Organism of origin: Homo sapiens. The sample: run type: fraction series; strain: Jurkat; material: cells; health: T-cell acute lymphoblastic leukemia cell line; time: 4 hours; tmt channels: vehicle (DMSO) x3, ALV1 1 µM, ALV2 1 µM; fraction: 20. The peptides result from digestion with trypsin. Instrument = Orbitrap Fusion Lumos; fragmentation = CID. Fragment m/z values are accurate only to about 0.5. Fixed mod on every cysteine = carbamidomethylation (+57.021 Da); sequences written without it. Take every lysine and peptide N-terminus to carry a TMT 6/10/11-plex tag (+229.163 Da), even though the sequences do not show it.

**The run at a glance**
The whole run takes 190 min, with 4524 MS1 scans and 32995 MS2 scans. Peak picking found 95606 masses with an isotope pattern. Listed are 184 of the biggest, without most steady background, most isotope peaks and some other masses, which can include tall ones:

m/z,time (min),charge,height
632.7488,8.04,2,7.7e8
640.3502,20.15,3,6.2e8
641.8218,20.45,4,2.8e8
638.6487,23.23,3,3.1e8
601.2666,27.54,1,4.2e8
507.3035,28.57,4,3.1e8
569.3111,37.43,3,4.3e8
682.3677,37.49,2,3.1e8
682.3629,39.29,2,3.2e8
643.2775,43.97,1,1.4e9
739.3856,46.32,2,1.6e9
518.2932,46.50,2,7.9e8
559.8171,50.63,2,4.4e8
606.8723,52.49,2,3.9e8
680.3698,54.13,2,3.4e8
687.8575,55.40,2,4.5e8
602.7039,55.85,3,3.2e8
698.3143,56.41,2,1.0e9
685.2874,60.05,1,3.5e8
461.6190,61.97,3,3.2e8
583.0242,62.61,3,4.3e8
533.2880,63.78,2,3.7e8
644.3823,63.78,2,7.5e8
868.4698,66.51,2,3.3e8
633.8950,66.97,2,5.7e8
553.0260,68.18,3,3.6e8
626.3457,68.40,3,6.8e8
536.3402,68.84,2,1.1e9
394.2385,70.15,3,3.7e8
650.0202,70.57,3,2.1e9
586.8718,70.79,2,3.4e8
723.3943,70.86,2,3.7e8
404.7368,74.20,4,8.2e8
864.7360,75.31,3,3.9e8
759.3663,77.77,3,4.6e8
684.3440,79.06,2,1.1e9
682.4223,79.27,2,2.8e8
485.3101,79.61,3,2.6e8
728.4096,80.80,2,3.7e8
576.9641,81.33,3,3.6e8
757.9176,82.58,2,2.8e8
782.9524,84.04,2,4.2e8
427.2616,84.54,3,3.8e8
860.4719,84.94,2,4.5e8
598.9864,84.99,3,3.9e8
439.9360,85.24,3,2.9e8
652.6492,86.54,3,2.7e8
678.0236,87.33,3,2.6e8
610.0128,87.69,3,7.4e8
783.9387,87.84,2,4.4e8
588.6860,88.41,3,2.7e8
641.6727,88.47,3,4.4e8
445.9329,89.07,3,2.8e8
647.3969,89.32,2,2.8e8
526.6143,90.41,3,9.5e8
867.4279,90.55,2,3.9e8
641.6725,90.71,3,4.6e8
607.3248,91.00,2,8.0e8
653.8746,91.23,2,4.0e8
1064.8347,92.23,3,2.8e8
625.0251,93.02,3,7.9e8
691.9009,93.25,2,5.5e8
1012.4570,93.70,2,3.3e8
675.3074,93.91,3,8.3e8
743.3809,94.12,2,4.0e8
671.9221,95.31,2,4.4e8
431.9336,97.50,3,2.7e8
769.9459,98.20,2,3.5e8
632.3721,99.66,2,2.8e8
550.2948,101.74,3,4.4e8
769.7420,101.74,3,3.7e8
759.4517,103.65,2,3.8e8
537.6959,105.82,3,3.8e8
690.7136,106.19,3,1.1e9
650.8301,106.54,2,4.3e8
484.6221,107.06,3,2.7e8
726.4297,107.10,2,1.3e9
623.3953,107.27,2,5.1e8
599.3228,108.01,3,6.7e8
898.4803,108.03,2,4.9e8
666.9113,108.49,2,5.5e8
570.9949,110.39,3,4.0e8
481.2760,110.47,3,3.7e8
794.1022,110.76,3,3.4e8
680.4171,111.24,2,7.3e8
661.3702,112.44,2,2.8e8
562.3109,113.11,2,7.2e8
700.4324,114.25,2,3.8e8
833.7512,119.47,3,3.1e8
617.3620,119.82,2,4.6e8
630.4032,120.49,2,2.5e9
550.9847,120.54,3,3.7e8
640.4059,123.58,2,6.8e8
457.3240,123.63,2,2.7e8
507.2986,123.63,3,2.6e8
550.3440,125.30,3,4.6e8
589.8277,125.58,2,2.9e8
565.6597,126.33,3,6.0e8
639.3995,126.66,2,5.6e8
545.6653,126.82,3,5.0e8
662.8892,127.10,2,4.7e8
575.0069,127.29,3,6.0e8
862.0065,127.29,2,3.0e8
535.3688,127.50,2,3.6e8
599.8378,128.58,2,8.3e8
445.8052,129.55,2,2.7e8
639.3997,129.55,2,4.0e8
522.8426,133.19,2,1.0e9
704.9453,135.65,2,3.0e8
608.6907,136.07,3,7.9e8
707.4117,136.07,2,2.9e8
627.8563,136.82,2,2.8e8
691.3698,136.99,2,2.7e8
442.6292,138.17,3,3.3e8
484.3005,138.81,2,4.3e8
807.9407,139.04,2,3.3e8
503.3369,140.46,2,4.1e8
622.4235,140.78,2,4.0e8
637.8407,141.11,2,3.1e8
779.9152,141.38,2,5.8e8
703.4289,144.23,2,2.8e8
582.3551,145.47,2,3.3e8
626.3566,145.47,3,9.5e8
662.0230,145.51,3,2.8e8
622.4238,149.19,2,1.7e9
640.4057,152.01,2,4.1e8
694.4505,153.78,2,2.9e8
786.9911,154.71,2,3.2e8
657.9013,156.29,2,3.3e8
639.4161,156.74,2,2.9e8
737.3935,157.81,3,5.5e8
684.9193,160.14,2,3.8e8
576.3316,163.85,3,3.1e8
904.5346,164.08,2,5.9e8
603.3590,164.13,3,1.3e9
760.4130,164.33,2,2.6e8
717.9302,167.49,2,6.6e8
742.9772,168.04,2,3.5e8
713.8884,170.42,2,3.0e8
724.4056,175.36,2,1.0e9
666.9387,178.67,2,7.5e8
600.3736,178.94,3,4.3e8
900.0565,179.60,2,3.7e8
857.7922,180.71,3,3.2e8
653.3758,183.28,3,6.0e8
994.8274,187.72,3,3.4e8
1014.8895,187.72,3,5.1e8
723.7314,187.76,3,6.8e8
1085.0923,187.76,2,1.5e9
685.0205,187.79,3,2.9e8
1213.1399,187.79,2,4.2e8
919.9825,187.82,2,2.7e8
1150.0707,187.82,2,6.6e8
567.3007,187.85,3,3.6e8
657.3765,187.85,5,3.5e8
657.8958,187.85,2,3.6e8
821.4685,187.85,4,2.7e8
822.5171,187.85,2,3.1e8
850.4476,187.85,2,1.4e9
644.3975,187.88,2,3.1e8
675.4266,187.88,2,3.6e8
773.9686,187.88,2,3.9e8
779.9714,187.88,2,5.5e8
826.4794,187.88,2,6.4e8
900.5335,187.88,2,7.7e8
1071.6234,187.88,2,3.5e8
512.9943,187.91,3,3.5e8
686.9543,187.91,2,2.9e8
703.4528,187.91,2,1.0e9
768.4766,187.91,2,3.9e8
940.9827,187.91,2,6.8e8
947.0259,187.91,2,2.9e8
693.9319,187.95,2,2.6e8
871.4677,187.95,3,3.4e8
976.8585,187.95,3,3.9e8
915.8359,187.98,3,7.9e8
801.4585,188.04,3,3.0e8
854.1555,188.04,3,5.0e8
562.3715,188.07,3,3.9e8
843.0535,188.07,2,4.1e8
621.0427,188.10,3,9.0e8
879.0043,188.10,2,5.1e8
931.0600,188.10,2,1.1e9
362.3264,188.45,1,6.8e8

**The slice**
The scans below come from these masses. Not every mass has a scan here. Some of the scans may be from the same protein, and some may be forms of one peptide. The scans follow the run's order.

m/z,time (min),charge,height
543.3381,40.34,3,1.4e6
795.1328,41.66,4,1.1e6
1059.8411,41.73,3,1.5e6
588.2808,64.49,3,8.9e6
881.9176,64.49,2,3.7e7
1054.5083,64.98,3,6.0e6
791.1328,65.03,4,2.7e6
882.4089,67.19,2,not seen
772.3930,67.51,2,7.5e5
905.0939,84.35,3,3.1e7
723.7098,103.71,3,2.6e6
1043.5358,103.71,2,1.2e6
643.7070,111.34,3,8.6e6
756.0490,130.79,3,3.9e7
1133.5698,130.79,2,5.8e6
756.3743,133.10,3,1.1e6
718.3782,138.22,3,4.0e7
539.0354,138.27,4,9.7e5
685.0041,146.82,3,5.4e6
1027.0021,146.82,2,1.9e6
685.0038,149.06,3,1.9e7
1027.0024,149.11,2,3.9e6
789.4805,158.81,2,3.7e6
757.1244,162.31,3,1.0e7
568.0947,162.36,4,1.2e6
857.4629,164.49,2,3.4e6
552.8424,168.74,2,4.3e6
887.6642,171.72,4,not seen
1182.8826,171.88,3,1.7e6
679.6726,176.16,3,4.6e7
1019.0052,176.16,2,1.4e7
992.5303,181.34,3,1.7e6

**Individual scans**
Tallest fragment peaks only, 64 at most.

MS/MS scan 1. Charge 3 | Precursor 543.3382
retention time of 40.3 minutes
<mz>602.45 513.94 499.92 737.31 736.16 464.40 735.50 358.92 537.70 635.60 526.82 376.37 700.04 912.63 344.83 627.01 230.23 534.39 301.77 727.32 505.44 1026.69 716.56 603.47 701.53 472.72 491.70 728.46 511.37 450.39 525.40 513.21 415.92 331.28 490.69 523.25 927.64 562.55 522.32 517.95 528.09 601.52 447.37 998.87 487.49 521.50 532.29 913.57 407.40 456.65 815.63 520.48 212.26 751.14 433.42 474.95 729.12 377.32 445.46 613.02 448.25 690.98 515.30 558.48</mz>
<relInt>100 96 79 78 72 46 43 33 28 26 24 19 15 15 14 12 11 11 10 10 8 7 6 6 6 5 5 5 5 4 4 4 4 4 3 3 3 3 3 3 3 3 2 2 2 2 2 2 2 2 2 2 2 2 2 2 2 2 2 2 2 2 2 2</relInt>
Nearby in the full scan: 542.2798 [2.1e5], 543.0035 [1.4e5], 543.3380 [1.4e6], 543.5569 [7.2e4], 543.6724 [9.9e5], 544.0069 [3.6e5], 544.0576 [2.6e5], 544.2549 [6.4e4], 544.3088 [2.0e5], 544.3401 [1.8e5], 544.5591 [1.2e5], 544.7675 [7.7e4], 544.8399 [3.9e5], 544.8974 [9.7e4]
Ion assignments: y(1) +K 376.37, y(2) +E 505.44, y(3) +P 602.45, y(3)++ 301.77, y(4) +V 701.53, y(6) +PN 912.63, y(7)++ +K 635.60, b(2) +EK 716.56, b(2)++ 358.92, b(4) +PN 927.64, b(4)++ 464.40, b(5) +V 1026.69, b(5)++ 513.94, b(6)++ +P 562.55, a(1) 331.28, precursor-H2O+++ 537.70, y(1) iso1 377.32, y(3) iso1 603.47, y(6) iso1 913.57
Candidate sequences:
* EKPNVPEK | 99%
Protein: HMG box transcription factor BBX (BBX, Q8WY36)

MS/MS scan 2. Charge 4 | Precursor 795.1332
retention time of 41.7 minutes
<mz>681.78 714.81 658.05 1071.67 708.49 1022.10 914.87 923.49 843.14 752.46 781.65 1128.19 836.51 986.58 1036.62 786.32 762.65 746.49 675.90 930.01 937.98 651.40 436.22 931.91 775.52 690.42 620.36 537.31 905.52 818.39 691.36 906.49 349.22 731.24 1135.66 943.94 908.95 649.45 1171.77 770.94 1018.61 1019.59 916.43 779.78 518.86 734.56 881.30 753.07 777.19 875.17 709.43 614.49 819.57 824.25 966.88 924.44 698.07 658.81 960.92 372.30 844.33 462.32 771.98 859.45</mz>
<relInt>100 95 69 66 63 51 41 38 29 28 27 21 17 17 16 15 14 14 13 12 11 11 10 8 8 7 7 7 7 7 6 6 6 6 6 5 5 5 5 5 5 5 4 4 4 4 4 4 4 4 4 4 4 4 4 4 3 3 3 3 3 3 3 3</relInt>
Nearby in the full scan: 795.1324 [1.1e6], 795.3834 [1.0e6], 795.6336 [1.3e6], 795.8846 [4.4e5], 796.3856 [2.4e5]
Ion assignments: y(3) +SSR 349.22, y(4) +S 436.22, y(5) +T 537.31, y(6) +N 651.40, y(7) +G 708.49, y(8) +Q 836.51, y(9) +S 923.49, y(9)++ 462.32, y(10) +L 1036.62, y(10)++ 518.86, y(11) +V 1135.66, b(6) 746.49, b(14)++ 770.94, b(17)++ +M(+15.99)GN 930.01, b(19)++ +LA 1022.10, b(20)++ +V 1071.67, b(21)++ +L 1128.19, y(7)-H2O 690.42, y(9)-H2O 905.52, y(10)-H2O 1018.61, b(18)++ or y(19)-H2O++ 986.58, y(7) iso1 709.43, y(9) iso1 924.44
Candidate sequences:
* GATSAEPGSSNHTNM(+15.99)GNLAVLSQGNTSSSR | 98%
Protein: Zinc finger protein 281 (ZNF281, Q9Y2X9)

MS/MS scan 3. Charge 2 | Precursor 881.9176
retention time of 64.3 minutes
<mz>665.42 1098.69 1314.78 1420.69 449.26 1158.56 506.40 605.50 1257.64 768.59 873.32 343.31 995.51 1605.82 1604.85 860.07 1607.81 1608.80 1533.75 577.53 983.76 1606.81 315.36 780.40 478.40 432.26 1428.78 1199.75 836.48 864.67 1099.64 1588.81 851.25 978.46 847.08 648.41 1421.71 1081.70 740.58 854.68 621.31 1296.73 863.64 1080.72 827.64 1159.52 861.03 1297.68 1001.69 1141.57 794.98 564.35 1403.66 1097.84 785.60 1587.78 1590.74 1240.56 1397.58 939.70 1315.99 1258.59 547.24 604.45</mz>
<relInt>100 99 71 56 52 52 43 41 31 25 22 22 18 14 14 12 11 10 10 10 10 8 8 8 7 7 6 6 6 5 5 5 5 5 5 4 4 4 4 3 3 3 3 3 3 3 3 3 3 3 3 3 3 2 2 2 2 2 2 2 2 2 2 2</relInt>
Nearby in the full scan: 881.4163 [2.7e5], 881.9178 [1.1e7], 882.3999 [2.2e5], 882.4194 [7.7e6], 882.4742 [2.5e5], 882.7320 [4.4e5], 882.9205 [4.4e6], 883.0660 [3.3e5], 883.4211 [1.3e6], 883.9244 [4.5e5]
Ion assignments: y(3) +NCR 449.26, y(4) +D 564.35, y(5) +T 665.42, y(6) +D 780.40, y(8) +NT 995.51, y(9) +Y 1158.56, y(10) +V 1257.64, y(11) +Y 1420.69, b(1) +L 343.31, b(2) +Y 506.40, b(3) +V 605.50, b(4) +Y 768.59, b(6) +NT 983.76, b(7) +D 1098.69, b(8) +T 1199.75, b(9) +D 1314.78, b(10) +N 1428.78, b(11) +C 1588.81, y(4)-NH3 547.24, y(5)-NH3 648.41, y(8)-NH3 978.46, y(9)-NH3 1141.57, y(10)-NH3 1240.56, y(11)-NH3 1403.66, b(5)-H2O 864.67, b(7)-H2O 1080.72, b(7)-NH3 1081.70, b(9)-H2O 1296.73, a(1) 315.36, a(2) 478.40, a(3) 577.53, a(4) 740.58, a(5) 854.68, precursor-H2O++ 873.32, b(7) iso1 1099.64, y(9) iso1 1159.52, y(10) iso1 1258.59, y(11) iso1 1421.71
Candidate sequences:
* LYVYNTDTDNCR | 99%
Protein: Golgi reassembly-stacking protein 2 (GORASP2, Q9H8Y8)

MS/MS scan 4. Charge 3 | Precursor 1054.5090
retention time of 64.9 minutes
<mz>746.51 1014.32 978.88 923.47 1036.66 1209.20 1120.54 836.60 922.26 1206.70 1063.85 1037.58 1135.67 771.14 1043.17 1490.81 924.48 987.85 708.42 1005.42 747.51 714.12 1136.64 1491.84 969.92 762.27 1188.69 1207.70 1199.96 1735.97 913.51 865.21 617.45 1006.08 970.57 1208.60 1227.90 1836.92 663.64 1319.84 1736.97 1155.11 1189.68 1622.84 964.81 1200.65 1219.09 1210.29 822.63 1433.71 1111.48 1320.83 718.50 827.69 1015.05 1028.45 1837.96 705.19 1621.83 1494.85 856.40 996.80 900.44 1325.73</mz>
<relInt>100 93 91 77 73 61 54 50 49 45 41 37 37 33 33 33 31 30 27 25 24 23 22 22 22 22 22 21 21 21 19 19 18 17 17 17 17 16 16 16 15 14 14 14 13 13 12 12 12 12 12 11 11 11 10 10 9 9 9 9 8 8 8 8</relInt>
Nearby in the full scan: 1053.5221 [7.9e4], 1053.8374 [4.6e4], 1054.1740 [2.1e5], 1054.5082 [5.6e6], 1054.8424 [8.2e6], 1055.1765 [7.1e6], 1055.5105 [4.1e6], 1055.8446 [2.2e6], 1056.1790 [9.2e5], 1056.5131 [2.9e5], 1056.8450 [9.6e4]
Relative to scan 2, the neutral mass is about 16.00 Da lighter. Recurring here: scan 2's b(6), b(14)++, y(7), y(9), y(10) and y(11). Moved by the same mass, divided by the ion's charge: that scan's b(17)++ to 922.26, b(19)++ to 1014.32, b(20)++ to 1063.85, b(21)++ to 1120.54.
Ion assignments: y(7) 708.42, y(9) +SQ 923.47, y(10) +L 1036.66, y(11) +V 1135.67, y(12) +A 1206.70, y(13) +L 1319.84, y(14) +N 1433.71, y(15) +G 1490.81, y(16) +M 1621.83, y(17) +N 1735.97, y(18) +T 1836.92, y(19)++ +H 987.85, b(5) 617.45, b(6) +E 746.51, b(8) +PG 900.44, b(11) +SSN 1188.69, b(12) +H 1325.73, b(12)++ 663.64, b(13)++ +T 714.12, b(14)++ +N 771.14, b(16)++ +MG 865.21, b(17)++ +N 922.26, b(18)++ +L 978.88, b(19)++ +A 1014.32, b(20)++ +V 1063.85, b(21)++ +L 1120.54, b(23)++ +SQ 1227.90, b(15)-H2O++ 827.69, a(6) 718.50, b(15)++ or y(8) 836.60, b(6) iso1 747.51, y(9) iso1 924.48, y(10) iso1 1037.58, y(11) iso1 1136.64, y(12) iso1 1207.70, y(13) iso1 1320.83, y(15) iso1 1491.84, y(17) iso1 1736.97, y(18) iso1 1837.96
Candidate sequences:
* GATSAEPGSSNHTNMGNLAVLSQGNTSSSR | 99%
Protein: Zinc finger protein 281 (ZNF281, Q9Y2X9)

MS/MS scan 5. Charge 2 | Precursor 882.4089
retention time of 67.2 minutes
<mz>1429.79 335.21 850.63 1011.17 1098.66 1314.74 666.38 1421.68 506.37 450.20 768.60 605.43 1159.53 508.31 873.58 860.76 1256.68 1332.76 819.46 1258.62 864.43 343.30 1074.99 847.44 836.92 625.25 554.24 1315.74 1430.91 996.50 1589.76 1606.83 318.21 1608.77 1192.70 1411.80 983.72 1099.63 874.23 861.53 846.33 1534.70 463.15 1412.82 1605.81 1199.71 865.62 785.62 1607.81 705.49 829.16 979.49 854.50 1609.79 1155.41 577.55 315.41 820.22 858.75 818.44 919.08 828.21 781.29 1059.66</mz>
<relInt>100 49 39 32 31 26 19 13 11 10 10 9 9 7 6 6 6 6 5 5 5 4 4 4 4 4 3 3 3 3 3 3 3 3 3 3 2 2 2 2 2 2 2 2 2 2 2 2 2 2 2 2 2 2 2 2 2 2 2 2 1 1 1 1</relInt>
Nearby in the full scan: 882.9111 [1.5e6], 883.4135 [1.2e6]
Compared with scan 3, the neutral mass is about 0.98 Da heavier. Recurring here: that scan's b(1), b(2), b(3), b(4), b(6), b(7), b(8) and b(9).
Ion assignments: y(2) +CR 335.21, y(3) +N(+0.98) 450.20, y(5) +TD 666.38, y(8) +NTD 996.50, y(9) +Y 1159.53, y(10) +V 1258.62, y(11) +Y 1421.68, b(1) +L 343.30, b(2) +Y 506.37, b(3) +V 605.43, b(4) +Y 768.60, b(6) +NT 983.72, b(7) +D 1098.66, b(8) +T 1199.71, b(9) +D 1314.74, b(10) +N(+0.98) 1429.79, b(11) +C 1589.76, y(2)-NH3 318.21, y(7)-H2O 864.43, b(10)-H2O 1411.80, precursor-H2O++ 873.58, b(7) iso1 1099.63, b(9) iso1 1315.74, b(10) iso1 1430.91
Candidate sequences:
* LYVYNTDTDN(+0.98)CR | 99%
Protein: Golgi reassembly-stacking protein 2 (GORASP2, Q9H8Y8)

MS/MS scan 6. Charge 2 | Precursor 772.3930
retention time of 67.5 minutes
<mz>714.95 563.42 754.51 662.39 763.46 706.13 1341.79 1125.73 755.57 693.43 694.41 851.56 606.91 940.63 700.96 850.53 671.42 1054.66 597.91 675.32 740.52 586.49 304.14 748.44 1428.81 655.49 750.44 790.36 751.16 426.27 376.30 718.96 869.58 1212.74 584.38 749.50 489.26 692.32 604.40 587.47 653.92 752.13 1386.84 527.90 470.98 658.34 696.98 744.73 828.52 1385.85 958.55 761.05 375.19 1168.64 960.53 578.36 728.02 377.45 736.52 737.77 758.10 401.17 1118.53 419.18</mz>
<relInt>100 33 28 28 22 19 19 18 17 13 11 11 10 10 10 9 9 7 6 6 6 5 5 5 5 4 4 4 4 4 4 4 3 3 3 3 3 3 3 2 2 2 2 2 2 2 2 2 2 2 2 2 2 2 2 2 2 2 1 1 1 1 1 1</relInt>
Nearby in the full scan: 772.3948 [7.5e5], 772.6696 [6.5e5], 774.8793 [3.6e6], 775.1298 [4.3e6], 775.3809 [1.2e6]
Ion assignments: y(6) 604.40, y(7) +A 675.32, y(8) +D 790.36, b(2) +PV 426.27, b(4) +SA 584.38, b(5) +A 655.49, b(6) +V 754.51, b(7) +D 869.58, b(8) +A 940.63, b(9) +N 1054.66, b(10) +A 1125.73, b(11) +S 1212.74, b(12) +E 1341.79, b(13) +S 1428.81, y(7)-NH3 658.34, b(6)-H2O 736.52, b(7)-H2O 851.56, precursor-H2O++ 763.46, b(6) iso1 755.57
Candidate sequences:
* PVSAAVDANASESP | 99%
Protein: Golgi reassembly-stacking protein 2 (GORASP2, Q9H8Y8)

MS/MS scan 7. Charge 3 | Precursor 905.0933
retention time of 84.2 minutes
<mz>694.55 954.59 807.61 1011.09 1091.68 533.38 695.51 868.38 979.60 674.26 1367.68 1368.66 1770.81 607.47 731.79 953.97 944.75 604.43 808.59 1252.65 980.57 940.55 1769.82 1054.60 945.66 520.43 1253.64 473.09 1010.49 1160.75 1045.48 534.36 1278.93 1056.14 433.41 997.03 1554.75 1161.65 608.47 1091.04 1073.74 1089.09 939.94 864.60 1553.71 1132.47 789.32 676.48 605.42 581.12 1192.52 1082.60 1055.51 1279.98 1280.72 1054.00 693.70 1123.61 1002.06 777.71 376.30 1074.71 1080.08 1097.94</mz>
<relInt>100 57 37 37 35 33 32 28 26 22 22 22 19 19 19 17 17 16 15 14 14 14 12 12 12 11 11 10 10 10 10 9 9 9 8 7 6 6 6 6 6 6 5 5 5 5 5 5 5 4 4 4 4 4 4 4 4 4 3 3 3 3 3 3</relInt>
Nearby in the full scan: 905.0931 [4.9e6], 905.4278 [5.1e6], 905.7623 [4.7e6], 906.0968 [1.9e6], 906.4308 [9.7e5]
Ion assignments: y(1) +K 376.30, y(2) +G 433.41, y(3) +S 520.43, y(4) +S 607.47, y(5) +S 694.55, y(6) +I 807.61, y(7) +H 944.75, y(7)++ 473.09, y(8) +E 1073.74, y(9) +S 1160.75, y(9)++ 581.12, y(10)++ +W 674.26, y(11)++ +D 731.79, y(14)++ +SAD 868.38, y(18)++ 1091.04, b(3) +TSD 533.38, b(4) +A 604.43, b(6) +PY 864.60, b(7) +D 979.60, b(10) +SAD 1252.65, b(11) +D 1367.68, b(12) +W 1553.71, b(12)++ 777.71, b(14) +SE 1769.82, b(15)++ +H 953.97, b(16)++ +I 1010.49, b(17)++ +S 1054.00, y(5)-H2O 676.48, b(3) iso1 534.36, b(4) iso1 605.42, y(4) iso1 608.47, y(5) iso1 695.51, y(6) iso1 808.59, y(7) iso1 945.66, b(7) iso1 980.57, y(8) iso1 1074.71, y(9) iso1 1161.65, b(10) iso1 1253.64, b(11) iso1 1368.66
Candidate sequences:
* TSDAPYDSADDWSEHISSSGK | 99%
Protein: WW domain-containing adapter protein with coiled-coil (WAC, Q9BTA9)

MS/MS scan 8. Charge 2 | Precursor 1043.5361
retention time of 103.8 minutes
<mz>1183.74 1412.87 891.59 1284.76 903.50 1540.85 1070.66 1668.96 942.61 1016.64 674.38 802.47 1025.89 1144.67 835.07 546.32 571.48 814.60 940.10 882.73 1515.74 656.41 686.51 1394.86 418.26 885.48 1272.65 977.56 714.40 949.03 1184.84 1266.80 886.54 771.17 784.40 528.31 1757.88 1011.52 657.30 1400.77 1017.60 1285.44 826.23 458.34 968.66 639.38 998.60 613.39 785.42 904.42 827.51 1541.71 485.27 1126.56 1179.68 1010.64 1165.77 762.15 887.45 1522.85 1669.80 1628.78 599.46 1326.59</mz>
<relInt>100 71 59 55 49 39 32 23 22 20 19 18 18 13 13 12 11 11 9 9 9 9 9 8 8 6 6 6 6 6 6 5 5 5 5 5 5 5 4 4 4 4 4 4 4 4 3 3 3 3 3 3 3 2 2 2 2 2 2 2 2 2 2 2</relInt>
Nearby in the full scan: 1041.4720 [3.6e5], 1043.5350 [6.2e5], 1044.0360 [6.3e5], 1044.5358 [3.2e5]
Ion assignments: y(4) 418.26, y(5) +Q 546.32, y(6) +Q 674.38, y(7) +Q 802.47, y(8) +T 903.50, y(9) +L 1016.64, y(10) +Q 1144.67, y(11) +Q 1272.65, y(12) +Q 1400.77, y(13) +D 1515.74, y(14) +I 1628.78, y(15) +E 1757.88, b(2) +VE 458.34, b(3) +I 571.48, b(4) +D 686.51, b(5) +Q 814.60, b(6) +Q 942.61, b(7) +Q 1070.66, b(8) +L 1183.74, b(9) +T 1284.76, b(10) +Q 1412.87, b(11) +Q 1540.85, b(12) +Q 1668.96, y(5)-H2O 528.31, y(6)-H2O 656.41, y(7)-H2O 784.40, y(8)-H2O 885.48, y(9)-H2O 998.60, y(10)-H2O 1126.56, b(8)-H2O 1165.77, b(9)-H2O 1266.80, b(10)-H2O 1394.86, b(11)-H2O 1522.85, y(8) iso1 904.42, y(9) iso1 1017.60, b(8) iso1 1184.84, b(11) iso1 1541.71, b(12) iso1 1669.80
Candidate sequences:
* VEIDQQQLTQQQLN(+0.98)GN | 98%
Protein: PHD finger protein 6 (PHF6, Q8IWS0)

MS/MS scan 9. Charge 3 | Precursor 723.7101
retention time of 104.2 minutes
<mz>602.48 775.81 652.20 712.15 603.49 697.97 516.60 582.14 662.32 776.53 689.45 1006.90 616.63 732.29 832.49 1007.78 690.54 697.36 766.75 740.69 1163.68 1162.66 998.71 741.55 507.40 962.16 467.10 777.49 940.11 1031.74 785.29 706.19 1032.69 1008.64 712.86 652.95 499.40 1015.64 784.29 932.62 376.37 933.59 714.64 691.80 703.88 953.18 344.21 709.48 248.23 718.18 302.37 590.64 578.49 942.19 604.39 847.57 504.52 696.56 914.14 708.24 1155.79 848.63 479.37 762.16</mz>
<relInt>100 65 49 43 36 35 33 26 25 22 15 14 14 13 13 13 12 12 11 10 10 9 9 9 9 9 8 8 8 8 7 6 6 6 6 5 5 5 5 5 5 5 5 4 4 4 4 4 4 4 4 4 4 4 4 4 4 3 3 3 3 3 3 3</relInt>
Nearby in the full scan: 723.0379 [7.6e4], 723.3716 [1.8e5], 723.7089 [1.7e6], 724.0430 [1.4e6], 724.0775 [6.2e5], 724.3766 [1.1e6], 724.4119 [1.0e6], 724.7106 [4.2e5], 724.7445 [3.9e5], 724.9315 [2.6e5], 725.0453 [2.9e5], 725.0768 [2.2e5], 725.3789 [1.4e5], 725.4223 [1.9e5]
Ion assignments: y(1) +K 376.37, y(3) +PE 602.48, y(4) +S 689.45, y(5) +S 776.53, y(6) +A 847.57, y(7)++ +C 504.52, y(15)++ 942.19, b(3) +GVL 499.40, b(5) +SQ 714.64, b(7) +AM(+15.99) 932.62, b(8) +V 1031.74, b(8)++ 516.60, b(9) +M 1162.66, b(9)++ 582.14, b(10)++ +C 662.32, b(11)++ +A 697.36, b(5)-H2O 696.56, b(8)-H2O++ 507.40, b(10)-H2O++ 652.95, y(3) iso1 603.49, y(5) iso1 777.49, b(8) iso1 1032.69
Candidate sequences:
* GVLSQAM(+15.99)VMCASSPEK | 95%
Protein: Aminoacyl tRNA synthase complex-interacting multifunctional protein 1 (AIMP1, Q12904)

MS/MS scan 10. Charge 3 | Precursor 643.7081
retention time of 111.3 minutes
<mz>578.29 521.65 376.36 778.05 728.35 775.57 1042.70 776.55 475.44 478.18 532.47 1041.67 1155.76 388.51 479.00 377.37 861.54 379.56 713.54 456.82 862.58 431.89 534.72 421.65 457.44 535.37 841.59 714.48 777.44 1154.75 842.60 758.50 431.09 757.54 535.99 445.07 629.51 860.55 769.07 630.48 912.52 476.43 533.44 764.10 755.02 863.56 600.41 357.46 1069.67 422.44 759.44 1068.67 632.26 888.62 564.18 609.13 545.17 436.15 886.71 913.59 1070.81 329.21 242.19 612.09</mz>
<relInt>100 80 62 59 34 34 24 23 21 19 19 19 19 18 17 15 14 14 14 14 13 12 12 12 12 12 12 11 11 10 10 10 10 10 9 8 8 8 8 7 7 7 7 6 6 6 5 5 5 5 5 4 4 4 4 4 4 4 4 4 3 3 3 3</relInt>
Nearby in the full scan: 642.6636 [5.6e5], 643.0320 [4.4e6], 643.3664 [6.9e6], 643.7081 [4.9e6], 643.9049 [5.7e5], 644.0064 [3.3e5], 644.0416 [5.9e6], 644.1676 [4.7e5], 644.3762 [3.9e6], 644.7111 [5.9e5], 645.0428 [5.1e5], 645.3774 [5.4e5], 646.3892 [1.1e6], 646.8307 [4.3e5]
Ion assignments: y(1) +K 376.36, y(2) +V 475.44, y(3) +G 532.47, y(5) +QN(+0.98) 775.57, y(5)++ 388.51, y(6) +I 888.62, y(6)++ 445.07, y(8)++ +AE 545.17, y(9)++ +Q 609.13, b(3) +QEL 600.41, b(4) +I 713.54, b(5) +Q 841.59, b(6) +A 912.52, b(6)++ 456.82, b(7) +E 1041.67, b(7)++ 521.65, b(8) +I 1154.75, b(8)++ 578.29, b(11)++ +QN(+0.98)G 728.35, y(4)-H2O 629.51, y(5)-H2O 757.54, y(5)-NH3 758.50, y(8)-H2O++ 535.99, y(1) iso1 377.37, y(2) iso1 476.43, y(3) iso1 533.44, y(5)-NH3 iso1 759.44, b(6) iso1 913.59
Candidate sequences:
* QELIQAEIQN(+0.98)GVK | 98%
Protein: Aminoacyl tRNA synthase complex-interacting multifunctional protein 1 (AIMP1, Q12904)

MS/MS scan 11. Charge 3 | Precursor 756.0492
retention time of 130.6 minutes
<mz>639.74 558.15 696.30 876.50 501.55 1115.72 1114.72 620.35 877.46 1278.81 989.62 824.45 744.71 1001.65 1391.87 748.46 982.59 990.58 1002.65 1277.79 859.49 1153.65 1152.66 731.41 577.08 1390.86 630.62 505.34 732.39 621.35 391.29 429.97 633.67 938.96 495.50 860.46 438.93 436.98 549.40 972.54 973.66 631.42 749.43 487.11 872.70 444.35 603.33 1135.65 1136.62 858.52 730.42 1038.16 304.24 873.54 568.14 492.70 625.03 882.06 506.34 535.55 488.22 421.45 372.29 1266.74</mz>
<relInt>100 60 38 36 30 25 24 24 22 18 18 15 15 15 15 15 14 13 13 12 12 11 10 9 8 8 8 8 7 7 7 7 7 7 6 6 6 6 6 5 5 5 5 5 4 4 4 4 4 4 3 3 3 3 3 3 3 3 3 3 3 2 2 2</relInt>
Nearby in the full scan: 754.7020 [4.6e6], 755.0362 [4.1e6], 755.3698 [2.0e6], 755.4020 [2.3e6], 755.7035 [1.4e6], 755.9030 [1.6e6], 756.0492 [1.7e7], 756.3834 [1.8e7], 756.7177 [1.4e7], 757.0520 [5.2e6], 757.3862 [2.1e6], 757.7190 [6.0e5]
Ion assignments: y(2) +ER 304.24, y(3) +S 391.29, y(4) +N 505.34, y(5) +D 620.35, y(6) +Q 748.46, y(7) +Q 876.50, y(7)++ 438.93, y(8) +I 989.62, y(8)++ 495.50, y(9) +Y 1152.66, y(9)++ 577.08, y(10)++ +L 633.67, b(2) +TL 444.35, b(6) 1001.65, b(6)++ 501.55, b(7) +L 1114.72, b(7)++ 558.15, b(8) +Y 1277.79, b(8)++ 639.74, b(9) +I 1390.86, b(9)++ 696.30, y(5)-NH3 603.33, y(6)-H2O 730.42, y(6)-NH3 731.41, y(7)-H2O 858.52, y(7)-NH3 859.49, y(8)-NH3 972.54, y(9)-NH3 1135.65, b(8)-H2O++ or b(3) 630.62, y(4) iso1 506.34, y(5) iso1 621.35, y(6) iso1 749.43, y(7)-NH3 iso1 860.46, y(7) iso1 877.46, y(8) iso1 990.58
Candidate sequences:
* TLWNQELYIQQDNSER | 99%
Protein: G-patch domain and KOW motifs-containing protein (GPKOW, Q92917)

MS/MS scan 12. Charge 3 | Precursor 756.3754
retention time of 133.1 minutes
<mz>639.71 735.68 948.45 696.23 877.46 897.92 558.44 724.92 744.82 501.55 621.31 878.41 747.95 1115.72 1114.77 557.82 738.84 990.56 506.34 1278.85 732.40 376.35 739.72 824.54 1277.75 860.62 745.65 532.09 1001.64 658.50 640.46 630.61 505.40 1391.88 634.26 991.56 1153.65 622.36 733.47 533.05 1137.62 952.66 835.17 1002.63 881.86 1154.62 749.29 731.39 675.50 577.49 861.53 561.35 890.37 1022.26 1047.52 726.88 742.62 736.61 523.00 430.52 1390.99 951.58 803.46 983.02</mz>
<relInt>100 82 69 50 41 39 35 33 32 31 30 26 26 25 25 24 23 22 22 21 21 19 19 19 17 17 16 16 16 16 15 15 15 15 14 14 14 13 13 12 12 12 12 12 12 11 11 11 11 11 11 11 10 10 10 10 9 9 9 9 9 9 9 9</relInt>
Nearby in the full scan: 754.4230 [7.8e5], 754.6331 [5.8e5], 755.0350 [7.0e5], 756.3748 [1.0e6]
Against scan 11, this peptide measures about 0.98 Da heavier. Recurring here: that scan's b(6), b(6)++, b(7), b(8), b(8)++, b(9), b(9)++ and y(9)++.
Ion assignments: y(4) 506.34, y(5) +D 621.31, y(6) +Q 749.29, y(7) +Q 877.46, y(8) +I 990.56, y(9) +Y 1153.65, y(9)++ 577.49, b(6) 1001.64, b(6)++ 501.55, b(7) +L 1114.77, b(8) +Y 1277.75, b(8)++ 639.71, b(9) +I 1390.99, b(9)++ 696.23, b(12)++ +QQD 881.86, y(6)-H2O 731.39, y(6)-NH3 732.40, b(8)-H2O++ or b(3) 630.61, y(5) iso1 622.36, y(7) iso1 878.41, y(8) iso1 991.56, b(6) iso1 1002.63, y(9) iso1 1154.62
Candidate sequences:
* TLWNQELYIQQDN(+0.98)SER | 75%
* TLWNQELYIQQ(+0.98)DNSER | 15%
Protein: G-patch domain and KOW motifs-containing protein (GPKOW, Q92917)

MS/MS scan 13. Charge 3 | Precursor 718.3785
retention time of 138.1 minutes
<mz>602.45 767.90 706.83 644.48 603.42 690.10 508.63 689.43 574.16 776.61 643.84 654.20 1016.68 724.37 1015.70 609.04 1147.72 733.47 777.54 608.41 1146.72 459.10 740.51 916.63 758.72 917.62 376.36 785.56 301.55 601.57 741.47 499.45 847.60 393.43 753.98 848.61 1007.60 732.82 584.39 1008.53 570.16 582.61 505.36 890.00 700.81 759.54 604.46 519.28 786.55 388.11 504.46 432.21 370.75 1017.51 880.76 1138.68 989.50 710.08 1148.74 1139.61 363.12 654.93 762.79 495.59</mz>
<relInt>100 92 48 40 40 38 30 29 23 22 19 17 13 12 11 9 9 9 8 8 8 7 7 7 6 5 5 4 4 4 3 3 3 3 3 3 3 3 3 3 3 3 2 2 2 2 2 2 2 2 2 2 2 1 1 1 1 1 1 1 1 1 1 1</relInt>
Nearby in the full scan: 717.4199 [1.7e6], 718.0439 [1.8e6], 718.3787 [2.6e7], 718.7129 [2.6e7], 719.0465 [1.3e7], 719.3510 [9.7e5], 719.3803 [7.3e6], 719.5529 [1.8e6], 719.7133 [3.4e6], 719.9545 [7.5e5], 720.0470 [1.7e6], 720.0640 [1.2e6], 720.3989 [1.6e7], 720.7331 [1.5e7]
Relative to scan 9, the neutral mass is about 15.99 Da lighter. Shared peaks include scan 9's b(3), y(1), y(3) and y(6). Moved by the same mass, divided by the ion's charge: scan 9's b(7) to 916.63, b(8) to 1015.70, b(8)++ to 508.63, b(9) to 1146.72, b(9)++ to 574.16.
Ion assignments: y(1) +K 376.36, y(2) +E 505.36, y(3) +P 602.45, y(6) +ASS 847.60, y(7) +C 1007.60, y(8) +M 1138.68, y(8)++ 570.16, b(3) +GVL 499.45, b(6) +SQA 785.56, b(7) +M 916.63, b(8) +V 1015.70, b(8)++ 508.63, b(9) +M 1146.72, b(9)++ 574.16, b(10)++ +C 654.20, y(3)-H2O 584.39, y(4) or b(11)++ 689.43, y(5) or b(13)++ 776.61, y(3) iso1 603.42, b(6) iso1 786.55, y(8) iso1 1139.61
Candidate sequences:
* GVLSQAMVMCASSPEK | 99%
Protein: Aminoacyl tRNA synthase complex-interacting multifunctional protein 1 (AIMP1, Q12904)

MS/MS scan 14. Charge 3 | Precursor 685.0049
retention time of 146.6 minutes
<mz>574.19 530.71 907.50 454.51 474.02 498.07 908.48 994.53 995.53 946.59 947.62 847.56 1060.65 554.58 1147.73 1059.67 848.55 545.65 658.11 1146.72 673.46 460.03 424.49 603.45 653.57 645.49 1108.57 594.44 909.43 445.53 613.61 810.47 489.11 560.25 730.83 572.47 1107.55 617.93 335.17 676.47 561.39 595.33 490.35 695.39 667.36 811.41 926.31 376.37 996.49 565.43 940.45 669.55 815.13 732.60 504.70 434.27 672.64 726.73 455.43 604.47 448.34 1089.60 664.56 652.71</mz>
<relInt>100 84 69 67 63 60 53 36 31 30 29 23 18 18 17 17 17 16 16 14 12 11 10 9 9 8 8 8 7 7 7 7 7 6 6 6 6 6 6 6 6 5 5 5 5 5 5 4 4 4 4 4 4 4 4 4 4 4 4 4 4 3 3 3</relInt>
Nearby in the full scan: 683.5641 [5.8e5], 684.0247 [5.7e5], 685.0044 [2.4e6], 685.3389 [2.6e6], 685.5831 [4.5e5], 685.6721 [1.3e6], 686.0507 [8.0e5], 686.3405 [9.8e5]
Ion assignments: y(2) +CR 335.17, y(3) +V 434.27, y(4) +C 594.44, y(5) +T 695.39, y(7) +PD 907.50, y(7)++ 454.51, y(8) +S 994.53, y(8)++ 498.07, y(9) +L 1107.55, y(9)++ 554.58, b(3) +M(+15.99)II 603.45, b(4) +E 732.60, b(5) +D 847.56, b(5)++ 424.49, b(6) +V 946.59, b(6)++ 474.02, b(7) +L 1059.67, b(7)++ 530.71, b(8) +S 1146.72, b(8)++ 574.19, y(9)-H2O 1089.60, b(3) iso1 604.47
Candidate sequences:
* M(+15.99)IIEDVLSPDTCVCR | 99%
Protein: G-patch domain and KOW motifs-containing protein (GPKOW, Q92917)

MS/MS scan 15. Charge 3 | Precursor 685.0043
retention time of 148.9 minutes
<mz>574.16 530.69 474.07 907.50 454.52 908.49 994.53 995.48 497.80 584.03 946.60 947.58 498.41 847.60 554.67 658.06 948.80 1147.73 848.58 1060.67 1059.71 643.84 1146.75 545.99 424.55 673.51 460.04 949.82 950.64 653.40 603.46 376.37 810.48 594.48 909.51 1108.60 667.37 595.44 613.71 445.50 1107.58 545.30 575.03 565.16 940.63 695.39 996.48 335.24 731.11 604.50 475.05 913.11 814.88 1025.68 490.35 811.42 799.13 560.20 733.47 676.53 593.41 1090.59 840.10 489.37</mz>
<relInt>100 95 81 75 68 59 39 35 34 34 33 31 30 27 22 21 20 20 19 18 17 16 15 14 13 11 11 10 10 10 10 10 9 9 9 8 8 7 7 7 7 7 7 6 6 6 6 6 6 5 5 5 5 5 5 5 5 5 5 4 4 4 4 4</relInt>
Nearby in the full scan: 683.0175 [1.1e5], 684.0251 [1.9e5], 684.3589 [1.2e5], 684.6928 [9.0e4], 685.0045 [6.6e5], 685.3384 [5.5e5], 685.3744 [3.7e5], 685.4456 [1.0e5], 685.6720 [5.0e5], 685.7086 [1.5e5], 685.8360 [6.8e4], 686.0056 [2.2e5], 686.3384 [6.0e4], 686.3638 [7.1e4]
The same precursor as scan 14, but 2 min later. The peaks in common include scan 14's y(4), y(5), y(7), y(7)++, y(8), y(8)++, y(9) and y(9)++.
Ion assignments: y(2) +CR 335.24, y(4) +CV 594.48, y(5) +T 695.39, y(7) +PD 907.50, y(7)++ 454.52, y(8) +S 994.53, y(8)++ 497.80, y(9) +L 1107.58, y(9)++ 554.67, b(2) +M(+15.99)I 490.35, b(3) +I 603.46, b(5) +ED 847.60, b(5)++ 424.55, b(6) +V 946.60, b(6)++ 474.07, b(7) +L 1059.71, b(7)++ 530.69, b(8) +S 1146.75, b(8)++ 574.16, y(9)-NH3 1090.59, y(9)-H2O++ 545.30, y(6) or b(12)++ 810.48
Candidate sequences:
* M(+15.99)IIEDVLSPDTCVCR | 99%
Protein: G-patch domain and KOW motifs-containing protein (GPKOW, Q92917)

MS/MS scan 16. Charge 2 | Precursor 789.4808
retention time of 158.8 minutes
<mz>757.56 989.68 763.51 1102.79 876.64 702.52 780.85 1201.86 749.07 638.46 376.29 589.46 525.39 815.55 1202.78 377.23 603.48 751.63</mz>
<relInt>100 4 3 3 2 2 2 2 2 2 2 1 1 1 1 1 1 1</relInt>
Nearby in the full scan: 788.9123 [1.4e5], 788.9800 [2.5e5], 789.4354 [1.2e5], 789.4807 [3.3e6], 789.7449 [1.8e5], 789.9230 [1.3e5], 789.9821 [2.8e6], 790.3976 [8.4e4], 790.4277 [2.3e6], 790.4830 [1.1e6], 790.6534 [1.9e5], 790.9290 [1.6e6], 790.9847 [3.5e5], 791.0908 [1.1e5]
Ion assignments: y(3) +NLK 603.48, y(4) +C 763.51, y(5) +L 876.64, y(6) +L 989.68, y(7) +I 1102.79, b(3) +M(+15.99)VI 589.46, b(4) +L 702.52, b(5) +L 815.55, b(8) +CNL 1202.78
Candidate sequences:
* M(+15.99)VILLCNLK | 90%
Protein: Aminoacyl tRNA synthase complex-interacting multifunctional protein 1 (AIMP1, Q12904)

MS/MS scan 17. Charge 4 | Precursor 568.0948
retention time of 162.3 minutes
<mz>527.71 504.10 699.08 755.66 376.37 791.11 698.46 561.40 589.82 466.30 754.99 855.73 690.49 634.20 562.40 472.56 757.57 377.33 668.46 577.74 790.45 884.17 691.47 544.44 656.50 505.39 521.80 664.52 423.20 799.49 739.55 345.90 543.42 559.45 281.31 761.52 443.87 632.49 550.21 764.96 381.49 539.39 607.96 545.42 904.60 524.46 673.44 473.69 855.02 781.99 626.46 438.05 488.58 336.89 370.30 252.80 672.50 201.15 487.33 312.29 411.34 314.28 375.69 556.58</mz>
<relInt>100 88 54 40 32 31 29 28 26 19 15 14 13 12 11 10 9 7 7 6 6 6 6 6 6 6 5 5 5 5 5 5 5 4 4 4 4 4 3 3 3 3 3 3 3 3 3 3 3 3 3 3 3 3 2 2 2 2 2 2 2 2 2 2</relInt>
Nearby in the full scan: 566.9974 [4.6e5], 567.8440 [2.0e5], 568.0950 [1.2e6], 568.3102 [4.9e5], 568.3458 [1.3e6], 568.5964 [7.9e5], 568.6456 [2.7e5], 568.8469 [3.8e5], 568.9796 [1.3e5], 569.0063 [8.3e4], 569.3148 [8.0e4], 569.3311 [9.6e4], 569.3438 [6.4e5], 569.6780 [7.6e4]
Ion assignments: y(1) +K 376.37, y(2) +Q 504.10, y(3) +G 561.40, y(4) +E 690.49, y(5) +A 761.52, b(4)++ 472.56, b(7)++ +PLL 634.20, b(8)++ +E 698.46, b(9)++ +L 754.99, y(1) iso1 377.33, y(3) iso1 562.40, y(4) iso1 691.47
Candidate sequences:
* CKPVPLLELAEGQK | 99%
Protein: Protein NEDD1 (NEDD1, Q8NHV4)

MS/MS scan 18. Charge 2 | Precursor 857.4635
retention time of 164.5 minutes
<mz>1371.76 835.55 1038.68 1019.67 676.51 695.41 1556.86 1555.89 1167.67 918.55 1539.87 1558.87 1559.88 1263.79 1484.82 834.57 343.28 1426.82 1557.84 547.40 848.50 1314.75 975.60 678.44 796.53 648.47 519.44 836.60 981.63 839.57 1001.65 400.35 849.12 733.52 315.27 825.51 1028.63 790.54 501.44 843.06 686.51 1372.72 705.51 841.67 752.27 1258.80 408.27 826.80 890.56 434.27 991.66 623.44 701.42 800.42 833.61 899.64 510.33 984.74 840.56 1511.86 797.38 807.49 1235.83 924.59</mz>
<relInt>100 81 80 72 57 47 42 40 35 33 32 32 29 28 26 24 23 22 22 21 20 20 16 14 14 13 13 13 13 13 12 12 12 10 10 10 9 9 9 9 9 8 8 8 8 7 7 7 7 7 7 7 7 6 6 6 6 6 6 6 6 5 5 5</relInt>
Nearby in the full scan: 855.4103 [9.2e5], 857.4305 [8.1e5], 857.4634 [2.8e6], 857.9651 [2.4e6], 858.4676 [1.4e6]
Ion assignments: y(5) 695.41, y(6) +T 796.53, y(7) +Q 924.59, y(8) +G 981.63, y(9) +G 1038.68, y(10) +E 1167.67, y(11) +F 1314.75, y(12) +G 1371.76, y(12)++ 686.51, b(1) +L 343.28, b(2) +G 400.35, b(3) +F 547.40, b(4) +E 676.51, b(5) +G 733.52, b(6) +G 790.54, b(7) +Q 918.55, b(8) +T 1019.67, b(10) +PF 1263.79, b(11) +Y 1426.82, b(12) +I 1539.87, y(3)-NH3 434.27, y(5)-NH3 678.44, b(8)-H2O 1001.65, a(1) 315.27, a(3) 519.44, a(4) 648.47, a(5) 705.51, a(7) 890.56, a(8) 991.66, a(10) 1235.83, a(12) 1511.86, precursor-H2O++ 848.50, y(6) iso1 797.38, y(12) iso1 1372.72
Candidate sequences:
* LGFEGGQTPFYIR | 99%
Protein: Large ribosomal subunit protein uL15m (MRPL15, Q9P015)

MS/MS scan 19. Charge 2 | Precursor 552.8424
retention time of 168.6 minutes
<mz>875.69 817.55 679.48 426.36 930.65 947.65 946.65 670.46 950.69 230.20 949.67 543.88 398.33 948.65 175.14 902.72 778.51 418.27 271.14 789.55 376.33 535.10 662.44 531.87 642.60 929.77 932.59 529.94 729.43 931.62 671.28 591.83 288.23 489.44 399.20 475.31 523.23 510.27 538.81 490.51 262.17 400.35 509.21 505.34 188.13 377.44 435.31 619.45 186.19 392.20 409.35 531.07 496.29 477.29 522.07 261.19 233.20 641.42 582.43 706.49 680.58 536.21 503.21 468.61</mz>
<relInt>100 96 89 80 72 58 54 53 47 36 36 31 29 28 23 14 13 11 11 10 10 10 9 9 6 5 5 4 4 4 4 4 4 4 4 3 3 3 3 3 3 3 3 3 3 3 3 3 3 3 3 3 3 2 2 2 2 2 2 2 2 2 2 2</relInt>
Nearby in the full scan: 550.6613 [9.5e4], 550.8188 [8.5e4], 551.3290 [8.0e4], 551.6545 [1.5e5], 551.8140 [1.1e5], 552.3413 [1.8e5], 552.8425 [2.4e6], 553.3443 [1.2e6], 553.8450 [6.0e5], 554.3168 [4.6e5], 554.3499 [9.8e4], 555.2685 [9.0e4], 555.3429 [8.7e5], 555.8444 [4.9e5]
Ion assignments: y(1) +R 175.14, y(2) +L 288.23, y(3) +F 435.31, y(4) +F 582.43, y(5) +P 679.48, y(6) +V 778.51, b(2) +PV 426.36, b(4) +PF 670.46, b(5) +F 817.55, b(6) +L 930.65, y(2)-NH3 271.14, y(3)-NH3 418.27, y(5)-NH3 662.44, b(3)-H2O 505.34, a(2) 398.33, a(5) 789.55, a(6) 902.72, precursor-H2O++ 543.88, b(4) iso1 671.28, y(5) iso1 680.58, b(6) iso1 931.62
Candidate sequences:
* PVPFFLR | 99%
Protein: Large ribosomal subunit protein uL15m (MRPL15, Q9P015)

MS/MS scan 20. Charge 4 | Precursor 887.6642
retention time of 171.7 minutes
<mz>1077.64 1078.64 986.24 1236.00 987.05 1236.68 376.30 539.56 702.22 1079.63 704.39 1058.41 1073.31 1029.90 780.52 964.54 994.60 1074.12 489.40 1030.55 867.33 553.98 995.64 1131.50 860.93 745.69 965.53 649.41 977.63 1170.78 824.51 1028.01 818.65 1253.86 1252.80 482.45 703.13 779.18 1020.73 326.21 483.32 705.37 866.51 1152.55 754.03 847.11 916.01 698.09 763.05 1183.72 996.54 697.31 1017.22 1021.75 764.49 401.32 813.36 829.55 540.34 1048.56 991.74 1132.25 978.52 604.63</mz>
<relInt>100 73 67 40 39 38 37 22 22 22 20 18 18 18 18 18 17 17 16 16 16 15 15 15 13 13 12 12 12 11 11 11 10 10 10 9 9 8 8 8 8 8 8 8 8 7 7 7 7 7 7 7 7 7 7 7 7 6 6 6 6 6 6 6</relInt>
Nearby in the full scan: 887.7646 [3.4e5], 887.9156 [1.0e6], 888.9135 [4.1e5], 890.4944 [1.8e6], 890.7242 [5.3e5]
Ion assignments: y(1) +K 376.30, y(2) +L 489.40, y(3) +C 649.41, y(4) +D 764.49, y(6) +DD 994.60, y(11)++ 779.18, y(12)++ +T 829.55, y(15)++ +PTD 986.24, y(16)++ +S 1029.90, y(17)++ +S 1073.31, y(20)++ +PEV 1236.00, b(4) 704.39, b(6) +PY 964.54, b(7) +I 1077.64, b(17)-H2O++ 1030.55, b(4) iso1 705.37, b(6) iso1 965.53, b(7) iso1 1078.64
Candidate sequences:
* NCEAPYIPEVSSPTDTSNFDVDDDCLK selected as M+1 | 90%
Protein: Serine/threonine-protein kinase MRCK alpha (CDC42BPA, Q5VT25)

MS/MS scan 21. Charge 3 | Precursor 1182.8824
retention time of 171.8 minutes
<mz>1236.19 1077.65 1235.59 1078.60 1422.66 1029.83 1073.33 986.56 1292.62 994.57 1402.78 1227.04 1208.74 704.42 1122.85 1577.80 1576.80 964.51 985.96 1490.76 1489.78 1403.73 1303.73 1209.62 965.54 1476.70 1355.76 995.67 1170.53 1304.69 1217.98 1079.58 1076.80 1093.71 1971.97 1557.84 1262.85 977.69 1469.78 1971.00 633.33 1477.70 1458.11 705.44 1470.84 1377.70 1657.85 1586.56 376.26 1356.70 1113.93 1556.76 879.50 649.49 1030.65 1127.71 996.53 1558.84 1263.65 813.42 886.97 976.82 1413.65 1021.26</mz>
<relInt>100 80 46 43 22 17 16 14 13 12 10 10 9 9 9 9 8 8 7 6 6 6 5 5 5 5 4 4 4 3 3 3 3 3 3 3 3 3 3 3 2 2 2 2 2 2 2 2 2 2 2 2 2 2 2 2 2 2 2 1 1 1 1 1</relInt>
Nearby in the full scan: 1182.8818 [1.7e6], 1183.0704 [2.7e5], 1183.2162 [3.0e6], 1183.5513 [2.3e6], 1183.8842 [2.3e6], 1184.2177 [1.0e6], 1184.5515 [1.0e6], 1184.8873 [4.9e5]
Ion assignments: y(1) +K 376.26, y(3) +CL 649.49, y(5) +DD 879.50, y(6) +D 994.57, y(7) +V 1093.71, y(8) +D 1208.74, y(9) +F 1355.76, y(10) +N 1469.78, y(11) +S 1556.76, y(12) +T 1657.85, y(15) +PTD 1971.00, y(15)++ 985.96, y(16)++ +S 1029.83, y(17)++ +S 1073.33, y(18)++ +V 1122.85, y(20)++ +PE 1235.59, y(23)++ +PYI 1422.66, y(24)++ +A 1458.11, b(3) +NCE 633.33, b(4) +A 704.42, b(6) +PY 964.51, b(7) +I 1077.65, b(9) +PE 1303.73, b(10) +V 1402.78, b(11) +S 1489.78, b(12) +S 1576.80, b(26)++ 1586.56, b(4) iso1 705.44, b(6) iso1 965.54, y(6) iso1 995.67, b(7) iso1 1078.60, y(8) iso1 1209.62, b(9) iso1 1304.69, y(9) iso1 1356.70, b(10) iso1 1403.73, y(10) iso1 1470.84, b(11) iso1 1490.76, y(15) iso1 1971.97
Candidate sequences:
* NCEAPYIPEVSSPTDTSNFDVDDDCLK | 99%
Protein: Serine/threonine-protein kinase MRCK alpha (CDC42BPA, Q5VT25)

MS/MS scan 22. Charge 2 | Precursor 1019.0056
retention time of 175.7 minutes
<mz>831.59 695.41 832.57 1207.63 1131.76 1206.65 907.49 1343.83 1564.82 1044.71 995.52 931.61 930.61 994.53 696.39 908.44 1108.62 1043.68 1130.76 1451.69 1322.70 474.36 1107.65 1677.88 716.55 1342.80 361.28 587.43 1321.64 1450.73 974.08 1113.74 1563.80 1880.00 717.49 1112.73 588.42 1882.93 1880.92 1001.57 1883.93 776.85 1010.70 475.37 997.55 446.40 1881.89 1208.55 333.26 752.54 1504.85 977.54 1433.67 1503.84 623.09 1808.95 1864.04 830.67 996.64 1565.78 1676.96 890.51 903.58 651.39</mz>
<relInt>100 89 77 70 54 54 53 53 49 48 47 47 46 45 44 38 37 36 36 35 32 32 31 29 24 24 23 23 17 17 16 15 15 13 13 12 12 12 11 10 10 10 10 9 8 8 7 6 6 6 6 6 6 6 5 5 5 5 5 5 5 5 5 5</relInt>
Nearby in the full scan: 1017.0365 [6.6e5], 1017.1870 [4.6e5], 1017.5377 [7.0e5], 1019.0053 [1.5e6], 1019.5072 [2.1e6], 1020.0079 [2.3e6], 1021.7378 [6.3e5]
Relative to scan 15, the neutral mass is about 15.99 Da lighter. Recurring here: that scan's y(5), y(7), y(8) and y(9). Shifted by that mass: scan 15's b(2) to 474.36, b(3) to 587.43, b(5) to 831.59, b(6) to 930.61, b(7) to 1043.68.
Ion assignments: y(5) 695.41, y(7) +PD 907.49, y(8) +S 994.53, y(9) +L 1107.65, y(10) +V 1206.65, y(11) +D 1321.64, y(12) +E 1450.73, y(13) +I 1563.80, y(14) +I 1676.96, b(1) +M 361.28, b(2) +I 474.36, b(3) +I 587.43, b(4) +E 716.55, b(5) +D 831.59, b(6) +V 930.61, b(7) +L 1043.68, b(8) +S 1130.76, b(10) +PD 1342.80, y(7)-NH3 890.51, y(8)-NH3 977.54, y(12)-NH3 1433.67, b(8)-H2O 1112.73, b(8)-NH3 1113.74, a(1) 333.26, a(2) 446.40, b(2) iso1 475.37, b(3) iso1 588.42, y(5) iso1 696.39, b(4) iso1 717.49, y(7) iso1 908.44
Candidate sequences:
* MIIEDVLSPDTCVCR | 99%
Protein: G-patch domain and KOW motifs-containing protein (GPKOW, Q92917)

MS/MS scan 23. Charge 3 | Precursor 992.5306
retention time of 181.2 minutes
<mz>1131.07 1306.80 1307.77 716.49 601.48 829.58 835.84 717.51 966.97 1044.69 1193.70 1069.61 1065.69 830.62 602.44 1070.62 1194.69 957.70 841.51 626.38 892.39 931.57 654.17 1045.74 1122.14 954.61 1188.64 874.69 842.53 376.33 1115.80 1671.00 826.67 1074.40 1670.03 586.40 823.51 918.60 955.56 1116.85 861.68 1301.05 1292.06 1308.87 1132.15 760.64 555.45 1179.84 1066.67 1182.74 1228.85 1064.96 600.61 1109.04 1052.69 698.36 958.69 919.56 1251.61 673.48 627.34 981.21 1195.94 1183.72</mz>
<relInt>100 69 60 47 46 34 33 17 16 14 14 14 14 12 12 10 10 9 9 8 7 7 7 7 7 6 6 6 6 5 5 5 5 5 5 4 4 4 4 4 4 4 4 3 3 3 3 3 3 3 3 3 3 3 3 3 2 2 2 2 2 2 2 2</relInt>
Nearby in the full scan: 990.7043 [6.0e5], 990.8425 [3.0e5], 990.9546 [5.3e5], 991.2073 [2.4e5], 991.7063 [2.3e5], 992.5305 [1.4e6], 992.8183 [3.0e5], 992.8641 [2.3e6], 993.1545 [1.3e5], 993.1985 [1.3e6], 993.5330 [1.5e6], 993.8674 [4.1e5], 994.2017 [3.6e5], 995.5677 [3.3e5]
Ion assignments: y(1) +K 376.33, y(3) +PQ 601.48, y(4) +D 716.49, y(5) +I 829.58, y(6) +Q 957.70, y(7) +S 1044.69, y(8) +A 1115.80, y(9) +L 1228.85, y(13) 1670.03, y(13)++ 835.84, y(20)++ 1195.94, b(3) +NLE 586.40, b(4) +S 673.48, b(5) +S 760.64, b(6) +T 861.68, b(7) +G 918.60, b(8) +F 1065.69, b(9) +Q 1193.70, b(10) +I 1306.80, b(14)++ 874.69, b(16)++ +LA 966.97, b(19)++ +SQI 1131.07, y(13)-H2O++ 826.67, y(3) iso1 602.44, y(4) iso1 717.51, y(5) iso1 830.62, b(7) iso1 919.56, y(6) iso1 958.69, y(7) iso1 1045.74, b(8) iso1 1066.67, y(8) iso1 1116.85, b(9) iso1 1194.69, b(10) iso1 1307.77, y(13) iso1 1671.00
Candidate sequences:
* NLESSTGFQIPSQELASQIDPQK | 99%
Protein: Zinc finger protein 281 (ZNF281, Q9Y2X9)

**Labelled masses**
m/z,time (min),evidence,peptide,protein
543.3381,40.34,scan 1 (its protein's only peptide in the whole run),EKPNVPEK,BBX (rests on one peptide)
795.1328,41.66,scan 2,GATSAEPGSSNHTNM(+15.99)GNLAVLSQGNTSSSR,ZNF281
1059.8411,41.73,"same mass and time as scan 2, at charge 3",GATSAEPGSSNHTNM(+15.99)GNLAVLSQGNTSSSR,ZNF281
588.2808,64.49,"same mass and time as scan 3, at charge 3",LYVYNTDTDNCR,GORASP2
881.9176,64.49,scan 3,LYVYNTDTDNCR,GORASP2
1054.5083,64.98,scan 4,GATSAEPGSSNHTNMGNLAVLSQGNTSSSR,ZNF281
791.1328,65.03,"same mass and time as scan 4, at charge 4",GATSAEPGSSNHTNMGNLAVLSQGNTSSSR,ZNF281
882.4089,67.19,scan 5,LYVYNTDTDN(+0.98)CR,GORASP2
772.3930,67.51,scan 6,PVSAAVDANASESP,GORASP2
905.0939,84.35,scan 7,TSDAPYDSADDWSEHISSSGK,WAC
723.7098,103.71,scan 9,GVLSQAM(+15.99)VMCASSPEK,AIMP1
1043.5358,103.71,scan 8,VEIDQQQLTQQQLN(+0.98)GN,PHF6
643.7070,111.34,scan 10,QELIQAEIQN(+0.98)GVK,AIMP1
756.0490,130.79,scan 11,TLWNQELYIQQDNSER,GPKOW
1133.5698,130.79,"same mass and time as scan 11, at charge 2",TLWNQELYIQQDNSER,GPKOW
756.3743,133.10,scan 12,TLWNQELYIQQDN(+0.98)SER (site uncertain),GPKOW
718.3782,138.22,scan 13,GVLSQAMVMCASSPEK,AIMP1
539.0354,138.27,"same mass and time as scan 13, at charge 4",GVLSQAMVMCASSPEK,AIMP1
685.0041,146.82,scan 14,M(+15.99)IIEDVLSPDTCVCR,GPKOW
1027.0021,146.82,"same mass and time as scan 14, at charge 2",M(+15.99)IIEDVLSPDTCVCR,GPKOW
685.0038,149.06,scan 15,M(+15.99)IIEDVLSPDTCVCR,GPKOW
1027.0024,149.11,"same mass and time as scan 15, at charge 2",M(+15.99)IIEDVLSPDTCVCR,GPKOW
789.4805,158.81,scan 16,M(+15.99)VILLCNLK,AIMP1
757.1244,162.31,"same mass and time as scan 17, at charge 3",CKPVPLLELAEGQK,NEDD1
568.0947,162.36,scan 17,CKPVPLLELAEGQK,NEDD1
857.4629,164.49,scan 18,LGFEGGQTPFYIR,MRPL15
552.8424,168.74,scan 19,PVPFFLR,MRPL15
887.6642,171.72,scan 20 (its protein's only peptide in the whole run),NCEAPYIPEVSSPTDTSNFDVDDDCLK selected as M+1,CDC42BPA (rests on one peptide)
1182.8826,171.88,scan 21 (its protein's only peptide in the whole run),NCEAPYIPEVSSPTDTSNFDVDDDCLK,CDC42BPA (rests on one peptide)
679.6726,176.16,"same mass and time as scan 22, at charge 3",MIIEDVLSPDTCVCR,GPKOW
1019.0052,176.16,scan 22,MIIEDVLSPDTCVCR,GPKOW
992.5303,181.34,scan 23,NLESSTGFQIPSQELASQIDPQK,ZNF281

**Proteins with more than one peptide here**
- Scans 2, 4 and 23: 2 peptides of Zinc finger protein 281 (ZNF281, Q9Y2X9). These scans cover residues 374-403 and 796-818 of its 895 residues.
- Scans 3, 5 and 6: 2 peptides of Golgi reassembly-stacking protein 2 (GORASP2, Q9H8Y8). These scans cover residues 163-174 and 439-452 of its 452 residues.
- Scans 9, 10, 13 and 16: 3 peptides of Aminoacyl tRNA synthase complex-interacting multifunctional protein 1 (AIMP1, Q12904). These scans cover residues 64-76, 206-214 and 220-235 of its 312 residues.
- Scans 11, 12, 14, 15 and 22: 2 peptides of G-patch domain and KOW motifs-containing protein (GPKOW, Q92917). These scans cover residues 316-331 and 381-395 of its 476 residues.
- Scans 18 and 19: 2 peptides of Large ribosomal subunit protein uL15m (MRPL15, Q9P015). These scans cover residues 65-77 and 190-196 of its 296 residues.